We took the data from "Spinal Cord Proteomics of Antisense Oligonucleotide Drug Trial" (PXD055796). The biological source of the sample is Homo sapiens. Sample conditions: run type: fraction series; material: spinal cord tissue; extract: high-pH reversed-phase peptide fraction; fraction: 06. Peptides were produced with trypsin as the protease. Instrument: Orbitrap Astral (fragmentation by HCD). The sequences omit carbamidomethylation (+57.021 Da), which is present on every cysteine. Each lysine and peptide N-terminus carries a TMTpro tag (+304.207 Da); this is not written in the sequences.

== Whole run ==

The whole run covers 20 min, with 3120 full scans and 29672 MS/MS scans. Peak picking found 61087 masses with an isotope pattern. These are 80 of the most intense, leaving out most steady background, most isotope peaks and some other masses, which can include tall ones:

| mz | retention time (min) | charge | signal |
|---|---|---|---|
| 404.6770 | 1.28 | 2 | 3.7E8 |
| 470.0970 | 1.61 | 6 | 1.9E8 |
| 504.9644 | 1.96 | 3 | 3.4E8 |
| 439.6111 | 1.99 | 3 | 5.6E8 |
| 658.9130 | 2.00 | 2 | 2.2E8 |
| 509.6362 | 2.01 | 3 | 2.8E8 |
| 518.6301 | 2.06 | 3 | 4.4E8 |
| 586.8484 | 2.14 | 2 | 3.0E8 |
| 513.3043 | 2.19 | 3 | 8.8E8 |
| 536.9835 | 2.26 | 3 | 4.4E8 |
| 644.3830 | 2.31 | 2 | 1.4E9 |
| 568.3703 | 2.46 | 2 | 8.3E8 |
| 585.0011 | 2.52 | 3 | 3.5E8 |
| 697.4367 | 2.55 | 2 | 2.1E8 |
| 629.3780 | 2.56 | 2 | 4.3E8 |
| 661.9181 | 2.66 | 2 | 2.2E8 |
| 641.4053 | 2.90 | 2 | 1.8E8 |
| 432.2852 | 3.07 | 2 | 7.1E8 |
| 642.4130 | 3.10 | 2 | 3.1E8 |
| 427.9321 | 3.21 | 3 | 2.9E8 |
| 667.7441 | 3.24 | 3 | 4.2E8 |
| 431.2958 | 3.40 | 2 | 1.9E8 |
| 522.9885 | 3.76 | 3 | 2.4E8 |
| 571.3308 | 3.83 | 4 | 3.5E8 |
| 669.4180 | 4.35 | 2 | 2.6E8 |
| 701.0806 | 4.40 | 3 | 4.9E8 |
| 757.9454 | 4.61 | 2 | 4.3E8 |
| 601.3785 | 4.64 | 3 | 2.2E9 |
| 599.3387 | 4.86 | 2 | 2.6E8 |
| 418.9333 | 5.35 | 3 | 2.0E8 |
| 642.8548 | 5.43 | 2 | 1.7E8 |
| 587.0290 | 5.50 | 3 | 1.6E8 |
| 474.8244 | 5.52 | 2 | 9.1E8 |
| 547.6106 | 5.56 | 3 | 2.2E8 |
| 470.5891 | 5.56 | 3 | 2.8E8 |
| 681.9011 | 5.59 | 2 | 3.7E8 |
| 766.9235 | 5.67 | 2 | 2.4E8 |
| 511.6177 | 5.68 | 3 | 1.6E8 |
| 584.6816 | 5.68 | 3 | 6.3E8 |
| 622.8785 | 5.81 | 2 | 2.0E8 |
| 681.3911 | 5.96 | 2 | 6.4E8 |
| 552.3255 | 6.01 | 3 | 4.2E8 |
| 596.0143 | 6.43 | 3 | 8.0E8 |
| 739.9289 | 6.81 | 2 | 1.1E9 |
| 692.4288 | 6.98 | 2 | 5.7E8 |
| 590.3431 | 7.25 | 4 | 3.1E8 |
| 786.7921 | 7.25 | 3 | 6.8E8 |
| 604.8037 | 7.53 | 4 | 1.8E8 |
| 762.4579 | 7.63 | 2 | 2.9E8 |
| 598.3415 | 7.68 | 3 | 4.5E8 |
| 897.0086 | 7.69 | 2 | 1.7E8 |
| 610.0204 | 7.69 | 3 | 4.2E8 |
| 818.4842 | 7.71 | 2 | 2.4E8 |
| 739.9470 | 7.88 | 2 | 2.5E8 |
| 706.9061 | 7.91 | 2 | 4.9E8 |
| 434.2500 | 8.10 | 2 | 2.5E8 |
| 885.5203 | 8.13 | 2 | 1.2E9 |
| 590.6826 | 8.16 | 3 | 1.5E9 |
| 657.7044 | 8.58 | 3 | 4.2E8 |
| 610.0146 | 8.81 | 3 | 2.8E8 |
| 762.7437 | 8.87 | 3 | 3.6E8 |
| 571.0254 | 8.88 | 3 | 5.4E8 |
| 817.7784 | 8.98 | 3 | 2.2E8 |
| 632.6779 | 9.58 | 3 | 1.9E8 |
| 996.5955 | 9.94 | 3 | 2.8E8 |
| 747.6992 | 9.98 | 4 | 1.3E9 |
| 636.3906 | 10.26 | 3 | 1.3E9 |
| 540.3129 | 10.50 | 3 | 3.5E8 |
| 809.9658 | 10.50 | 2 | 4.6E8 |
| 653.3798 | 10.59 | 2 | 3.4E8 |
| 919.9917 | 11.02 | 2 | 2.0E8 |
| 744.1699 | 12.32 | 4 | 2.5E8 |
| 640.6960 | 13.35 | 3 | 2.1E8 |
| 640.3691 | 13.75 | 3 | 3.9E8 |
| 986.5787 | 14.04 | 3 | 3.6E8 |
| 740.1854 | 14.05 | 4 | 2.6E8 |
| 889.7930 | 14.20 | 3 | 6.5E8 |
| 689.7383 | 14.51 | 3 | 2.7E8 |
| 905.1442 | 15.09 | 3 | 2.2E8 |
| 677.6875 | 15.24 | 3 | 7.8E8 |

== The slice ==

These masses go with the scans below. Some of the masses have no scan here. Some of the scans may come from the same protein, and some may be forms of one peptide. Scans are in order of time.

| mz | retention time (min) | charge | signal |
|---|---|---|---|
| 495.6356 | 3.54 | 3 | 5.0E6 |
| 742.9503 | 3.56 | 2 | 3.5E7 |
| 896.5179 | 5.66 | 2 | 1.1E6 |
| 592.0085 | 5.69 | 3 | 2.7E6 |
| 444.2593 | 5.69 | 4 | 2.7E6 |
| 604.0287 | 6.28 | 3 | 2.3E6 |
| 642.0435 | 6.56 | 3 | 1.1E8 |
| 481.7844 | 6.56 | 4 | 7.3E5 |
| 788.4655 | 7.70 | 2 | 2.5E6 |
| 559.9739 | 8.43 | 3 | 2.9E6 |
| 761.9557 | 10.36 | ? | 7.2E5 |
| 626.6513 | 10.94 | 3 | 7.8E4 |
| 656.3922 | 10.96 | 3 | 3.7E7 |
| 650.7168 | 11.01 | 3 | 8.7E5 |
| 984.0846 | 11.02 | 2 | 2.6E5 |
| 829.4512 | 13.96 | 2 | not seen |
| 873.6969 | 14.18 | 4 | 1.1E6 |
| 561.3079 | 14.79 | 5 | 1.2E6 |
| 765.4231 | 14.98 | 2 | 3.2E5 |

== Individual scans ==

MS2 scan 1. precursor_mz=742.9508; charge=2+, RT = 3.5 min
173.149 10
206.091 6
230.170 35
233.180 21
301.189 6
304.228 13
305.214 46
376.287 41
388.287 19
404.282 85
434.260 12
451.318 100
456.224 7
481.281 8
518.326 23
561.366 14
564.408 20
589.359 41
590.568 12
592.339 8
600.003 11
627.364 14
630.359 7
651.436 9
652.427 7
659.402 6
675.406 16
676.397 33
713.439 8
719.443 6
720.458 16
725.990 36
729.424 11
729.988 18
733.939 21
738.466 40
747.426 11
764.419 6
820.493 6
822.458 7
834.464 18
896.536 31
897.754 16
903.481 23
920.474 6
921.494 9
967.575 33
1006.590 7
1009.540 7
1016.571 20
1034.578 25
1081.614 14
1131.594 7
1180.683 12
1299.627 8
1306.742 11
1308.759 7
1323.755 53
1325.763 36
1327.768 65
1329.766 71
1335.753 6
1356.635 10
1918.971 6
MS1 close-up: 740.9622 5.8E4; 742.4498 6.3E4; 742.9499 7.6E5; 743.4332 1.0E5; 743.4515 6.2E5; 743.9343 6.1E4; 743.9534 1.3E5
Ranked matches:
  VNASASSLK (prob. 99%)
Interpreted peaks: 451.318 [y1 +K]; 564.408 [y2 +L]; 651.436 [y3 +S]; 738.466 [y4 +S]; 896.536 [y6 +SA]; 967.575 [y7 +A]; 1081.614 [y8 +N]; 404.282 [b1 +V]; 518.326 [b2 +N]; 589.359 [b3 +A]; 676.397 [b4 +S]; 747.426 [b5 +A]; 834.464 [b6 +S]; 921.494 [b7 +S]; 1034.578 [b8 +L]; 720.458 [y4-H2O]; 729.424 [b5-H2O]; 903.481 [b7-H2O]; 1016.571 [b8-H2O]; 376.287 [a1]; 561.366 [a3]; 733.939 [prec-H2O²⁺]; 305.214 [intact tag]

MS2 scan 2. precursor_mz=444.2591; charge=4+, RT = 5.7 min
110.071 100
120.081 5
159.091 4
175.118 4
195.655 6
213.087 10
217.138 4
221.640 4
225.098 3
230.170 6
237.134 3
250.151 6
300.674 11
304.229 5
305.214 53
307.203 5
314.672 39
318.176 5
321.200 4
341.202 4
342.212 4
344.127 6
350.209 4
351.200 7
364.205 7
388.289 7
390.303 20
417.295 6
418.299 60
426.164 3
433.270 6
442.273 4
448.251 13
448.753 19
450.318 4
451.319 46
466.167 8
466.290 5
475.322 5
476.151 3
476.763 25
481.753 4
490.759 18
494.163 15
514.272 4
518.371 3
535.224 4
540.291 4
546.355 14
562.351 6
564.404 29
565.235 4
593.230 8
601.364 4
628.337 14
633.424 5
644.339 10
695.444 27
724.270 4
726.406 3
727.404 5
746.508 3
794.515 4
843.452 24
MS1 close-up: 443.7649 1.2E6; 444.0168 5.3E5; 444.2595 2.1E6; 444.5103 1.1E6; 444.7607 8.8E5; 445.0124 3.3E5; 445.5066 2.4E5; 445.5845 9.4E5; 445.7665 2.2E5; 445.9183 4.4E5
Ranked matches:
  LPS[Dehydrated]GSDHVMLK (prob. 55%)
  LPSGS[Dehydrated]DHVMLK (prob. 15%)
  LPSGSD[Dehydrated]HVMLK (prob. 15%)
Interpreted peaks for the first candidate: 451.319 [y1 +K]; 564.404 [y2 +L]; 695.444 [y3 +M]; 794.515 [y4 +V]; 466.290 [y5²⁺ +H]; 418.299 [b1 +L]; 843.452 [b6]; 490.759 [b7²⁺ +H]; 540.291 [b8²⁺ +V]; 481.753 [b7-H2O²⁺]; 390.303 [a1]; 237.134 [int(HV)]; 426.164 [int(PS[Dehydrated]GSD)]; 110.071 [imm(H)]; 305.214 [intact tag]

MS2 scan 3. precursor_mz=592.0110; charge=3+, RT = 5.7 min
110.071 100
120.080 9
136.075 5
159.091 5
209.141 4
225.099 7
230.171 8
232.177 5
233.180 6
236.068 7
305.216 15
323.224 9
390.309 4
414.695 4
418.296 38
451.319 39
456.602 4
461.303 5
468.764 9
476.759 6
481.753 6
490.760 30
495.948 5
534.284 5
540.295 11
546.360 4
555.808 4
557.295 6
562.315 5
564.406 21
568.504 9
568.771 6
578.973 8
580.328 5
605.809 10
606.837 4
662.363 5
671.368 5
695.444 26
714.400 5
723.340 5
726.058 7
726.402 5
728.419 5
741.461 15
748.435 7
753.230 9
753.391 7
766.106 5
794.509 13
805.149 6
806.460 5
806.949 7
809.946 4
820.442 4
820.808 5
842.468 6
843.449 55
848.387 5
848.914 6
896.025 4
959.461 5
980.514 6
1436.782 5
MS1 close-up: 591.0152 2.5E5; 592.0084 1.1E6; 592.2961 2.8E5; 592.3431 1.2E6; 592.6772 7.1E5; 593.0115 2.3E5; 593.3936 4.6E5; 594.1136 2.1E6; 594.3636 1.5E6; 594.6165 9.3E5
Ranked matches:
  LPS[Dehydrated]GSDHVMLK (prob. 35%)
  LPSGS[Dehydrated]DHVMLK (prob. 30%)
  LPSGSD[Dehydrated]HVMLK (prob. 20%)
Interpreted peaks for the first candidate: 451.319 [y1 +K]; 564.406 [y2 +L]; 695.444 [y3 +M]; 794.509 [y4 +V]; 418.296 [b1 +L]; 728.419 [b5]; 843.449 [b6 +D]; 980.514 [b7 +H]; 490.760 [b7²⁺]; 540.295 [b8²⁺ +V]; 605.809 [b9²⁺ +M]; 662.363 [b10²⁺ +L]; 481.753 [b7-H2O²⁺]; 390.309 [a1]; 110.071 [imm(H)]; 305.216 [intact tag]

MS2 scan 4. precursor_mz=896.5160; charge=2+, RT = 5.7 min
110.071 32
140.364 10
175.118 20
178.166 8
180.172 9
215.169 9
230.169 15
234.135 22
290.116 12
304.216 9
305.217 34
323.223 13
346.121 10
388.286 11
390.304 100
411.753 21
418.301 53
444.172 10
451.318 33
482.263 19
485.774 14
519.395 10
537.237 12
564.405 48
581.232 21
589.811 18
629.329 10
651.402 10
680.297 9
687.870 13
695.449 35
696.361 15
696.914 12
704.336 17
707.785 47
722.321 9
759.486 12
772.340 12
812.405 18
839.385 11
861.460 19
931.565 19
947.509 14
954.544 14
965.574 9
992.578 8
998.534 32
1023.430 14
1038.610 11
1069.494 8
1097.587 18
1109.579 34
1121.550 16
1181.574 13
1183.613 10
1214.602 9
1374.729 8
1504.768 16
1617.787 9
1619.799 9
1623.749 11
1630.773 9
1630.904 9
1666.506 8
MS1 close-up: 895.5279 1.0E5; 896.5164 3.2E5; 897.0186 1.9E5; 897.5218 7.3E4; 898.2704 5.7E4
Ranked matches:
  LPSGSDHVMLK (prob. 98%)
Interpreted peaks: 451.318 [y1 +K]; 564.405 [y2 +L]; 695.449 [y3 +M]; 931.565 [y5 +HV]; 1374.729 [y10]; 687.870 [y10²⁺]; 418.301 [b1 +L]; 861.460 [b6]; 998.534 [b7 +H]; 1097.587 [b8 +V]; 390.304 [a1]; 444.172 [int(PSGSD)]; 581.232 [int(PSGSDH)]; 110.071 [imm(H)]

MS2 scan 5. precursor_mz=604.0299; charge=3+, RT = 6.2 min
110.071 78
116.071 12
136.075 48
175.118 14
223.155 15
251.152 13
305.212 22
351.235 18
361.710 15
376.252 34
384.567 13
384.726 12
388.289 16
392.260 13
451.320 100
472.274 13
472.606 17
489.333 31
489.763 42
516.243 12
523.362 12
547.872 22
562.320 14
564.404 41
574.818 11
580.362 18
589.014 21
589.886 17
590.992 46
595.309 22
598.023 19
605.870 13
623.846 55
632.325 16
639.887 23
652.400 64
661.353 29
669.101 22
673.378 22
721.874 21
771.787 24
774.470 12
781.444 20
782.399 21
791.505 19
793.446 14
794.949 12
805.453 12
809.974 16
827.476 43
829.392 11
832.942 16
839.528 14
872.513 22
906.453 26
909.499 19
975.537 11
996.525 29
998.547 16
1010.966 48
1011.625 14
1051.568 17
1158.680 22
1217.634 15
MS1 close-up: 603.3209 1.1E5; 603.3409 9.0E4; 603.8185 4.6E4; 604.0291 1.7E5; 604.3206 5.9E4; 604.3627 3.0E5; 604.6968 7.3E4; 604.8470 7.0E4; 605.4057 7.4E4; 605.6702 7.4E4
Ranked matches:
  ALYEQSLHIK (prob. 99%)
Interpreted peaks: 451.320 [y1 +K]; 564.404 [y2 +I]; 351.235 [y3²⁺ +H]; 1158.680 [y7]; 376.252 [b1 +A]; 489.333 [b2 +L]; 652.400 [b3 +Y]; 781.444 [b4 +E]; 909.499 [b5 +Q]; 996.525 [b6 +S]; 623.846 [b8²⁺ +LH]; 1011.625 [y6-H2O]; 598.023 [prec-H2O³⁺]; 110.071 [imm(H)]; 136.075 [imm(Y)]; 305.212 [intact tag]

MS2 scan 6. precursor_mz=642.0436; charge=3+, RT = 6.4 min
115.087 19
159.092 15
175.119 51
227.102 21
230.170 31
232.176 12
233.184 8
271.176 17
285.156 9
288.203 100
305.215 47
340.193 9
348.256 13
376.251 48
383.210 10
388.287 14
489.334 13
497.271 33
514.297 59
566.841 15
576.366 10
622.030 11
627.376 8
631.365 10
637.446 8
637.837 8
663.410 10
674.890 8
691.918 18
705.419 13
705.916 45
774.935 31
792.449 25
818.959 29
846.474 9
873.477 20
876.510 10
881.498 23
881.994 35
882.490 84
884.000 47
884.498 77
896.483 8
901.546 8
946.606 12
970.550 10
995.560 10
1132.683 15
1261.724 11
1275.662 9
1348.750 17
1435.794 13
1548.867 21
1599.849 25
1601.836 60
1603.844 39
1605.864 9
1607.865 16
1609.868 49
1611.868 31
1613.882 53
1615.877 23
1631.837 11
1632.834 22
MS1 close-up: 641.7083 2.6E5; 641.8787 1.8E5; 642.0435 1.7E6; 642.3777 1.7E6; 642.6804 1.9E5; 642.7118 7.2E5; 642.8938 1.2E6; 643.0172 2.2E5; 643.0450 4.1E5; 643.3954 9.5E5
Ranked matches:
  ALSSEWKPEIR (prob. 99%)
Interpreted peaks: 175.119 [y1 +R]; 288.203 [y2 +I]; 514.297 [y4 +PE]; 946.606 [y5 +K]; 1132.683 [y6 +W]; 566.841 [y6²⁺]; 1261.724 [y7 +E]; 631.365 [y7²⁺]; 1348.750 [y8 +S]; 674.890 [y8²⁺]; 1435.794 [y9 +S]; 1548.867 [y10 +L]; 774.935 [y10²⁺]; 376.251 [b1 +A]; 489.334 [b2 +L]; 576.366 [b3 +S]; 663.410 [b4 +S]; 792.449 [b5 +E]; 705.916 [b7²⁺ +WK]; 818.959 [b9²⁺ +PE]; 271.176 [y2-NH3]; 497.271 [y4-NH3]; 348.256 [a1]; 159.092 [imm(W)]; 305.215 [intact tag]

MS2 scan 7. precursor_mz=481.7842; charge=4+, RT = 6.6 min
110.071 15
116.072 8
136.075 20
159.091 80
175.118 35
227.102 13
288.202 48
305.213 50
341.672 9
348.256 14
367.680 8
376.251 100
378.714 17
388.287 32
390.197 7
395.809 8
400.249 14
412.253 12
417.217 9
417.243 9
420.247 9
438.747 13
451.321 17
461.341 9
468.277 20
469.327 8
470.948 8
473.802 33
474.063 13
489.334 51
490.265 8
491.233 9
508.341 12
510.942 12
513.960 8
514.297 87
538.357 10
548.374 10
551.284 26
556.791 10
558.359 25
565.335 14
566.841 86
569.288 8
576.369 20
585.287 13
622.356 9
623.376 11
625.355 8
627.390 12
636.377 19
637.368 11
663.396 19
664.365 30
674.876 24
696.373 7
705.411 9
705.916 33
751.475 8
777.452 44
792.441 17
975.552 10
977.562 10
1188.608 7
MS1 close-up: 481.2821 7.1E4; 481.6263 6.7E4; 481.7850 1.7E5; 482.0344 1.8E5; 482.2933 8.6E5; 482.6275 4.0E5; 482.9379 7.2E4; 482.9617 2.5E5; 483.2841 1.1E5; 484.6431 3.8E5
Same neutral mass as scan 6, in a different charge state and at about the same time. Recurring here: scan 6's b4, b5, b7²⁺, y1, y2, y4, y6²⁺ and y8²⁺.
Ranked matches:
  ALSSEWKPEIR (prob. 99%)
Interpreted peaks: 175.118 [y1 +R]; 288.202 [y2 +I]; 417.243 [y3 +E]; 514.297 [y4 +P]; 473.802 [y5²⁺ +K]; 566.841 [y6²⁺ +W]; 674.876 [y8²⁺ +SE]; 376.251 [b1 +A]; 489.334 [b2 +L]; 576.369 [b3 +S]; 663.396 [b4 +S]; 792.441 [b5 +E]; 705.916 [b7²⁺ +WK]; 622.356 [y7-H2O²⁺]; 558.359 [b3-H2O]; 348.256 [a1]; 461.341 [a2]; 548.374 [a3]; 227.102 [int(PE)]; 159.091 [imm(W)]; 305.213 [intact tag]

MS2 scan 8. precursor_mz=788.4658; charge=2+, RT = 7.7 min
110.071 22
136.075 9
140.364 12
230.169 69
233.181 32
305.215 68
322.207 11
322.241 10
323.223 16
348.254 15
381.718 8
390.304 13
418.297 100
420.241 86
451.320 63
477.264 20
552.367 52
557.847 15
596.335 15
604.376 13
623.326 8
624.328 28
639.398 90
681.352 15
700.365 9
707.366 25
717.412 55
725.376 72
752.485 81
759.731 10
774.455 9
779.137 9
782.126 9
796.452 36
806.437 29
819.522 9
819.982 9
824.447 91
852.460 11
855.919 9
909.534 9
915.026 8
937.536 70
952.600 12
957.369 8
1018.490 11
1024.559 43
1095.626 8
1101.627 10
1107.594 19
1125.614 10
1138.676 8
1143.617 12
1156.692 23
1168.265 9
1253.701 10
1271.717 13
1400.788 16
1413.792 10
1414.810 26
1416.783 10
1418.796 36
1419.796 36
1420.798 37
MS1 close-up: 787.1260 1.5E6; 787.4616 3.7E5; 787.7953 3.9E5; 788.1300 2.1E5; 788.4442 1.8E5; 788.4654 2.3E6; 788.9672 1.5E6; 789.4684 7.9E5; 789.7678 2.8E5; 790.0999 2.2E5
Ranked matches:
  DGTFVISKT (prob. 65%)
  DGFTVISKT (prob. 35%)
Interpreted peaks for the first candidate: 552.367 [y2 +KT]; 639.398 [y3 +S]; 752.485 [y4 +I]; 1156.692 [y8]; 420.241 [b1 +D]; 477.264 [b2 +G]; 725.376 [b4 +TF]; 824.447 [b5 +V]; 937.536 [b6 +I]; 1024.559 [b7 +S]; 1138.676 [y8-H2O]; 707.366 [b4-H2O]; 806.437 [b5-H2O]; 796.452 [a5]; 909.534 [a6]; 305.215 [intact tag]

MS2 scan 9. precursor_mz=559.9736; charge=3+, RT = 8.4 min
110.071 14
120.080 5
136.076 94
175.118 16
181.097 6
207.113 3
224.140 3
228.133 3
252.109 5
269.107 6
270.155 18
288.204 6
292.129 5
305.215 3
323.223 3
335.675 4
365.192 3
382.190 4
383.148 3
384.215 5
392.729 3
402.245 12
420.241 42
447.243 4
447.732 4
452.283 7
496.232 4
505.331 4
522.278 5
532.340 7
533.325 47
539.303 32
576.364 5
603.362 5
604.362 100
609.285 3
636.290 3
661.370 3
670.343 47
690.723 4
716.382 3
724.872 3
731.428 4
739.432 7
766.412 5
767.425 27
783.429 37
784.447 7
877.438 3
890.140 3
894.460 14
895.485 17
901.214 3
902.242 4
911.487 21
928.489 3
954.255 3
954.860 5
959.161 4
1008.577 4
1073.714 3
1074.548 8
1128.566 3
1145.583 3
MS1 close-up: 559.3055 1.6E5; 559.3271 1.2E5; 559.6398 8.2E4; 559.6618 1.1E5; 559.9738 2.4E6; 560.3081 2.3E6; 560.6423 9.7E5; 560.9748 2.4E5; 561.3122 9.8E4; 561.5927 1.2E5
Ranked matches:
  DIAYQLMHNIR (prob. 99%)
Interpreted peaks: 175.118 [y1 +R]; 288.204 [y2 +I]; 402.245 [y3 +N]; 539.303 [y4 +H]; 270.155 [y4²⁺]; 670.343 [y5 +M]; 335.675 [y5²⁺]; 783.429 [y6 +L]; 911.487 [y7 +Q]; 1074.548 [y8 +Y]; 1145.583 [y9 +A]; 420.241 [b1 +D]; 533.325 [b2 +I]; 604.362 [b3 +A]; 767.425 [b4 +Y]; 895.485 [b5 +Q]; 522.278 [y4-NH3]; 894.460 [y7-NH3]; 447.732 [y7-NH3²⁺]; 1128.566 [y9-NH3]; 505.331 [a2]; 576.364 [a3]; 739.432 [a4]; 228.133 [int(NI)]; 252.109 [int(HN)]; 269.107 [int(MH)]; 292.129 [int(YQ)]; 365.192 [int(HNI)]; 382.190 [int(LMH)]; 383.148 [int(MHN)]; 496.232 [int(LMHN)]; 110.071 [imm(H)]; 136.076 [imm(Y)]; 305.215 [intact tag]

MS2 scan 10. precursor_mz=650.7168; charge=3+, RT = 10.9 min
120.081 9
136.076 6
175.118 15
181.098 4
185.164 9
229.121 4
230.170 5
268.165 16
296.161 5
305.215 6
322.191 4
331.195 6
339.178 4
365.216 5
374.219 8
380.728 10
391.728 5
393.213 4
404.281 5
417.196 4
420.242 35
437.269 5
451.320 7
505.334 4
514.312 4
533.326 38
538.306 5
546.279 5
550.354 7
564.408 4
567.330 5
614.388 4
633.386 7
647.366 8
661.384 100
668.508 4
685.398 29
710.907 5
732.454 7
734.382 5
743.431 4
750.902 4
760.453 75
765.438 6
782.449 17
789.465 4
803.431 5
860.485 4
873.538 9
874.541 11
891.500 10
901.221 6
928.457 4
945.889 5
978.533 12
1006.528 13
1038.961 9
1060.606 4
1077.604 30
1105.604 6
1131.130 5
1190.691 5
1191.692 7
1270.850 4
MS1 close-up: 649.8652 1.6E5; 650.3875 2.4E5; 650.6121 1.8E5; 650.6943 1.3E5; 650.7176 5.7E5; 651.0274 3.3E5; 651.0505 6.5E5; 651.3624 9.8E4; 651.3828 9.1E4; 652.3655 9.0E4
Ranked matches:
  DIQVIVN[Ammonia-loss]VPPTIQAR (prob. 75%)
Interpreted peaks: 175.118 [y1 +R]; 374.219 [y3 +QA]; 685.398 [y6 +PTI]; 782.449 [y7 +P]; 391.728 [y7²⁺]; 978.533 [y9 +N[Ammonia-loss]V]; 1077.604 [y10 +V]; 1190.691 [y11 +I]; 420.242 [b1 +D]; 533.326 [b2 +I]; 661.384 [b3 +Q]; 760.453 [b4 +V]; 873.538 [b5 +I]; 743.431 [b4-NH3]; 505.334 [a2]; 633.386 [a3]; 732.454 [a4]; 296.161 [int(VN[Ammonia-loss]V)]; 393.213 [int(VN[Ammonia-loss]VP)]; 305.215 [intact tag]; 1191.692 [y11+i]

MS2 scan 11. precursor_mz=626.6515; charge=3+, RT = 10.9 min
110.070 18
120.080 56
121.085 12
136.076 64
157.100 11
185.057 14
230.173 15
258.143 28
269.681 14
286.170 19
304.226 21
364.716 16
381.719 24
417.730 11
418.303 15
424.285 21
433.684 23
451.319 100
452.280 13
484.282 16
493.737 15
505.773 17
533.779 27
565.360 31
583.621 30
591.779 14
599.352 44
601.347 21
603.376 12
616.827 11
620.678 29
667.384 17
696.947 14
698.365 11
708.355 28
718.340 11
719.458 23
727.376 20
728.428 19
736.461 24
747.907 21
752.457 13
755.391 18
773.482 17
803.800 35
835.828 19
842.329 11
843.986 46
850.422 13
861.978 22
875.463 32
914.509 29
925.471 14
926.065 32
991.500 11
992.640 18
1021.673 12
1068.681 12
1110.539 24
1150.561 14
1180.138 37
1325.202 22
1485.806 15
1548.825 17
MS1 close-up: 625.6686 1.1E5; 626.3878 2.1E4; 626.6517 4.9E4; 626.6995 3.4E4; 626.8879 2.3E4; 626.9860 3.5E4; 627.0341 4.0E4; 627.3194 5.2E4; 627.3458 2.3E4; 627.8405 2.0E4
Ranked matches:
  FFEFCDYNK (prob. 99%)
Interpreted peaks: 451.319 [y1 +K]; 565.360 [y2 +N]; 728.428 [y3 +Y]; 364.716 [y3²⁺]; 1150.561 [y6 +FCD]; 452.280 [b1 +F]; 599.352 [b2 +F]; 875.463 [b4 +EF]; 493.737 [y5-NH3²⁺]; 424.285 [a1]; 120.080 [imm(F)]; 136.076 [imm(Y)]

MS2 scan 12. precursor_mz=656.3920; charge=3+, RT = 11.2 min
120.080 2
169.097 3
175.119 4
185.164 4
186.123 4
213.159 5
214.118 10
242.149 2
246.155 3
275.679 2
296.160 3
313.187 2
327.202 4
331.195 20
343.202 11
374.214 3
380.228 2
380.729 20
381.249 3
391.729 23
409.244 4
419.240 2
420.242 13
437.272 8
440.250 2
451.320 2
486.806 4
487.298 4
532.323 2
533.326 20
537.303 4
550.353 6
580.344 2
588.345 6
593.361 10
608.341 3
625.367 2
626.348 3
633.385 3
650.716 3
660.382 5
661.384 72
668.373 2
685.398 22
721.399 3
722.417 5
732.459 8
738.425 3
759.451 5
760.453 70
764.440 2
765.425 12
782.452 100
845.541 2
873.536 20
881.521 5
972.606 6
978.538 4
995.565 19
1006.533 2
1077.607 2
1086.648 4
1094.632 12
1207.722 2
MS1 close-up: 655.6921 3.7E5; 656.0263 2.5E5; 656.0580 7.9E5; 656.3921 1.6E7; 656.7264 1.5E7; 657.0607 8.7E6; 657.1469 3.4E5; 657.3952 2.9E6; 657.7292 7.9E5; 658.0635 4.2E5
Ranked matches:
  DIQVIVNVPPTIQAR (prob. 99%)
Interpreted peaks: 175.119 [y1 +R]; 246.155 [y2 +A]; 374.214 [y3 +Q]; 487.298 [y4 +I]; 588.345 [y5 +T]; 685.398 [y6 +P]; 343.202 [y6²⁺]; 782.452 [y7 +P]; 391.729 [y7²⁺]; 881.521 [y8 +V]; 995.565 [y9 +N]; 1094.632 [y10 +V]; 1207.722 [y11 +I]; 420.242 [b1 +D]; 533.326 [b2 +I]; 661.384 [b3 +Q]; 760.453 [b4 +V]; 873.536 [b5 +I]; 972.606 [b6 +V]; 1086.648 [b7 +N]; 668.373 [y6-NH3]; 764.440 [y7-H2O]; 765.425 [y7-NH3]; 978.538 [y9-NH3]; 1077.607 [y10-NH3]; 633.385 [a3]; 732.459 [a4]; 845.541 [a5]; 650.716 [prec-NH3³⁺]; 185.164 [int(VI-CO)]; 186.123 [int(VN-CO)]; 213.159 [int(VI)]; 214.118 [int(VN)]; 242.149 [int(IQ)]; 296.160 [int(PPT)]; 313.187 [int(VNV)]; 327.202 [int(IVN)]; 409.244 [int(PPTI)]; 440.250 [int(PTIQ)]; 537.303 [int(PPTIQ)]; 608.341 [int(PPTIQA)]

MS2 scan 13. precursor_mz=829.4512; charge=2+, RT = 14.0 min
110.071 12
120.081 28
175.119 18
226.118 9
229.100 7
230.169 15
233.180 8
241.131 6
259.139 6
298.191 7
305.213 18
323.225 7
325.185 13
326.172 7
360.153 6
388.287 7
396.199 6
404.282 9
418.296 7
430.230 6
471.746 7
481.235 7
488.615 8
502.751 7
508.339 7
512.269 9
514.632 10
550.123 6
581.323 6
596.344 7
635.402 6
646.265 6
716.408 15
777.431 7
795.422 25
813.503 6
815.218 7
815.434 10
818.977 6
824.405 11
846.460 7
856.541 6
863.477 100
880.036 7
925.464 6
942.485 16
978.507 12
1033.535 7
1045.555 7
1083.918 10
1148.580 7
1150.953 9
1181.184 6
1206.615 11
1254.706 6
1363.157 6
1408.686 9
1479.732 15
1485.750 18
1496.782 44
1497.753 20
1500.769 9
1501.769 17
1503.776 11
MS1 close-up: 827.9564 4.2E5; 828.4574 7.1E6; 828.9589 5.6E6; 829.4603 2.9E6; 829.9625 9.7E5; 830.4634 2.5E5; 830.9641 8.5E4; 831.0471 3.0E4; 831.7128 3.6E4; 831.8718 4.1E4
Ranked matches:
  FEVDFPMIVTR (prob. 99%)
Interpreted peaks: 175.119 [y1 +R]; 716.408 [y6]; 863.477 [y7 +F]; 978.507 [y8 +D]; 1206.615 [y10 +EV]; 581.323 [b2 +FE]; 795.422 [b4 +VD]; 942.485 [b5 +F]; 259.139 [y2-NH3]; 846.460 [y7-NH3]; 360.153 [int(DFP)]; 120.081 [imm(F)]; 305.213 [intact tag]

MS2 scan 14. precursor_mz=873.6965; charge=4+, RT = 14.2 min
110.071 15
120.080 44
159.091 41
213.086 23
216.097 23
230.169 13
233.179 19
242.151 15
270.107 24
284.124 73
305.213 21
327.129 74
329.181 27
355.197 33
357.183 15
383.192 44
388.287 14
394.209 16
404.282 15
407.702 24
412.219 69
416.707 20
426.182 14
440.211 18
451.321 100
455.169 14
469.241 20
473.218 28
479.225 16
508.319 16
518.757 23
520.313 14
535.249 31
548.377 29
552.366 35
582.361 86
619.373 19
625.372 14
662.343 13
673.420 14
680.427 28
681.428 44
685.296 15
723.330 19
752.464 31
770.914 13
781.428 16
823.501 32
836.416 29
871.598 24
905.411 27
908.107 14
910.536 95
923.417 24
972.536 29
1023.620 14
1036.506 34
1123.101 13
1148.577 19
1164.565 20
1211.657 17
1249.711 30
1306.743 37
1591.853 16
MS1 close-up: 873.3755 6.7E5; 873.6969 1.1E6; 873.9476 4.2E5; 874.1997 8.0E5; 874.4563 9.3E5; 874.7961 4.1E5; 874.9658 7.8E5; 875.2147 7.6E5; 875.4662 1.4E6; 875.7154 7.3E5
Ranked matches:
  NENCTLQFEAAWALTNIASGTSQQTK (prob. 90%)
Interpreted peaks: 451.321 [y1 +K]; 552.366 [y2 +T]; 680.427 [y3 +Q]; 1211.657 [y9]; 662.343 [b3 +NEN]; 923.417 [b5 +CT]; 1036.506 [b6 +L]; 1164.565 [b7 +Q]; 905.411 [b5-H2O]; 216.097 [int(ASG)]; 329.181 [int(LTN)]; 120.080 [imm(F)]; 159.091 [imm(W)]; 305.213 [intact tag]

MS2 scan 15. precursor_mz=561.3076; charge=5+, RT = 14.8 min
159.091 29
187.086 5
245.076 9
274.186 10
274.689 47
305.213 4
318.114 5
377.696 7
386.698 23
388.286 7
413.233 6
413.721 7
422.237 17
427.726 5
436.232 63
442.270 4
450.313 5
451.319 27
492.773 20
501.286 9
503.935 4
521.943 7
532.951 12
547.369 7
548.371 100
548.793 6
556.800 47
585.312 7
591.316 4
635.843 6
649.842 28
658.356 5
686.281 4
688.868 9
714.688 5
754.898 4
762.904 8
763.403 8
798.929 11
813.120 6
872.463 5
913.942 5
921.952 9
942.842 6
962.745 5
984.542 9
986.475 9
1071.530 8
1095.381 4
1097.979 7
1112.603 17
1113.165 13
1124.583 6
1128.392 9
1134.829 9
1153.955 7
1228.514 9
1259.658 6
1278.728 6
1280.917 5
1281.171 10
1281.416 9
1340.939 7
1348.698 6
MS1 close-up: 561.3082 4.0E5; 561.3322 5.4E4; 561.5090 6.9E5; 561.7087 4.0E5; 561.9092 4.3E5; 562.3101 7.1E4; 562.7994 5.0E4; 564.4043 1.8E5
Ranked matches:
  HTDNVIQWLNAMDEIGLPK (prob. 99%)
Interpreted peaks: 451.319 [y1 +K]; 548.371 [y2 +P]; 274.689 [y2²⁺]; 442.270 [b1 +H]; 386.698 [b4²⁺ +TDN]; 436.232 [b5²⁺ +V]; 984.542 [b6 +I]; 492.773 [b6²⁺]; 1112.603 [b7 +Q]; 556.800 [b7²⁺]; 649.842 [b8²⁺ +W]; 763.403 [b10²⁺ +LN]; 798.929 [b11²⁺ +A]; 921.952 [b13²⁺ +MD]; 986.475 [b14²⁺ +E]; 1071.530 [b16²⁺ +IG]; 377.696 [b4-H2O²⁺]; 754.898 [b10-NH3²⁺]; 245.076 [int(DE)]; 159.091 [imm(W)]; 305.213 [intact tag]

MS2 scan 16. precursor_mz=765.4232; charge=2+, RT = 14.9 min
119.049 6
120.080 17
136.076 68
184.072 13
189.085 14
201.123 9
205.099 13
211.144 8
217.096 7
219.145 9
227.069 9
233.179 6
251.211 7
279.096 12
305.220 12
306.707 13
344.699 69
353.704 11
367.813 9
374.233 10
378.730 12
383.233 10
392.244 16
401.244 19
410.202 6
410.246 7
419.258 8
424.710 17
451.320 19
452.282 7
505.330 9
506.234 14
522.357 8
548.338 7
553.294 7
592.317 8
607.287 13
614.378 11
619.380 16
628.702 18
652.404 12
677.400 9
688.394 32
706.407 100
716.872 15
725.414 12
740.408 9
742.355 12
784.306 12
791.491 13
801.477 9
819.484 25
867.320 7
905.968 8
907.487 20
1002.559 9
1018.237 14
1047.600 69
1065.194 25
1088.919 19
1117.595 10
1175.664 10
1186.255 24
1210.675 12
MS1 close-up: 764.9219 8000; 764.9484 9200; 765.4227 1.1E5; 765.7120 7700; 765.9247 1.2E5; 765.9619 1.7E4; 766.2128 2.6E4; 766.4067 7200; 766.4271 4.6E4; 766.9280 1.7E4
Ranked matches:
  SINSILDYIST (prob. 99%)
Interpreted peaks: 392.244 [b1 +S]; 505.330 [b2 +I]; 619.380 [b3 +N]; 706.407 [b4 +S]; 819.484 [b5 +I]; 1047.600 [b7 +LD]; 1210.675 [b8 +Y]; 189.085 [y2-H2O]; 688.394 [b4-H2O]; 801.477 [b5-H2O]; 791.491 [a5]; 136.076 [imm(Y)]

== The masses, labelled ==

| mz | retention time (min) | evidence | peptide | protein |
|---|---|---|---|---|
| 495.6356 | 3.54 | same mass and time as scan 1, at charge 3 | VNASASSLK | FSCN1 |
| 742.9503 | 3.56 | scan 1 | VNASASSLK | FSCN1 |
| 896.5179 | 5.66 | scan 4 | LPSGSDHVMLK | NCAM1 |
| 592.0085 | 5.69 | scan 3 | LPS[Dehydrated]GSDHVMLK (site uncertain) | NCAM1 |
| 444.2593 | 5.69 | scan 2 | LPS[Dehydrated]GSDHVMLK (site uncertain) | NCAM1 |
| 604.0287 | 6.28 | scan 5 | ALYEQSLHIK | COPS2 |
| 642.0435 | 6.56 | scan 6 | ALSSEWKPEIR | NCAM1 |
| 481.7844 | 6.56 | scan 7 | ALSSEWKPEIR | NCAM1 |
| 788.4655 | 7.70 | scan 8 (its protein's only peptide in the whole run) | DGTFVISKT (uncertain) | PTPMT1, if the peptide is right (rests on one peptide) |
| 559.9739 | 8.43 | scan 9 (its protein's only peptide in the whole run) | DIAYQLMHNIR | ALPL (rests on one peptide) |
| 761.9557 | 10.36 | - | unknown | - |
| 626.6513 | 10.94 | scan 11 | FFEFCDYNK | FSCN1 |
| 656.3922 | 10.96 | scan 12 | DIQVIVNVPPTIQAR | NCAM1 |
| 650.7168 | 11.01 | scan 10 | DIQVIVN[Ammonia-loss]VPPTIQAR (uncertain) | NCAM1, if the peptide is right |
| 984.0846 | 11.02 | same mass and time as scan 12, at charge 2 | DIQVIVNVPPTIQAR | NCAM1 |
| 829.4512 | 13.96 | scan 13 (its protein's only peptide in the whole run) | FEVDFPMIVTR | LCMT1 (rests on one peptide) |
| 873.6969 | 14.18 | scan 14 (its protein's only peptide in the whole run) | NENCTLQFEAAWALTNIASGTSQQTK | KPNA6 (rests on one peptide) |
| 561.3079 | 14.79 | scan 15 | HTDNVIQWLNAMDEIGLPK | IQGAP1 |
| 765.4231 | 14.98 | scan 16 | SINSILDYIST | COPS2 |

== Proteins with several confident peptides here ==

- Scans 1 and 11: 2 peptides of Fascin (FSCN1, Q16658). These scans cover residues 33-41 and 452-460 of its 493 residues.
- Scans 2, 3, 4, 6, 7 and 12: 3 peptides of Neural cell adhesion molecule 1 (NCAM1, P13591). These scans cover residues 203-217 and 651-672 of its 858 residues. Scan 10 may belong here too.
- Scans 5 and 16: 2 peptides of COP9 signalosome complex subunit 2 (COPS2, P61201). These scans cover residues 111-121 and 216-225 of its 443 residues.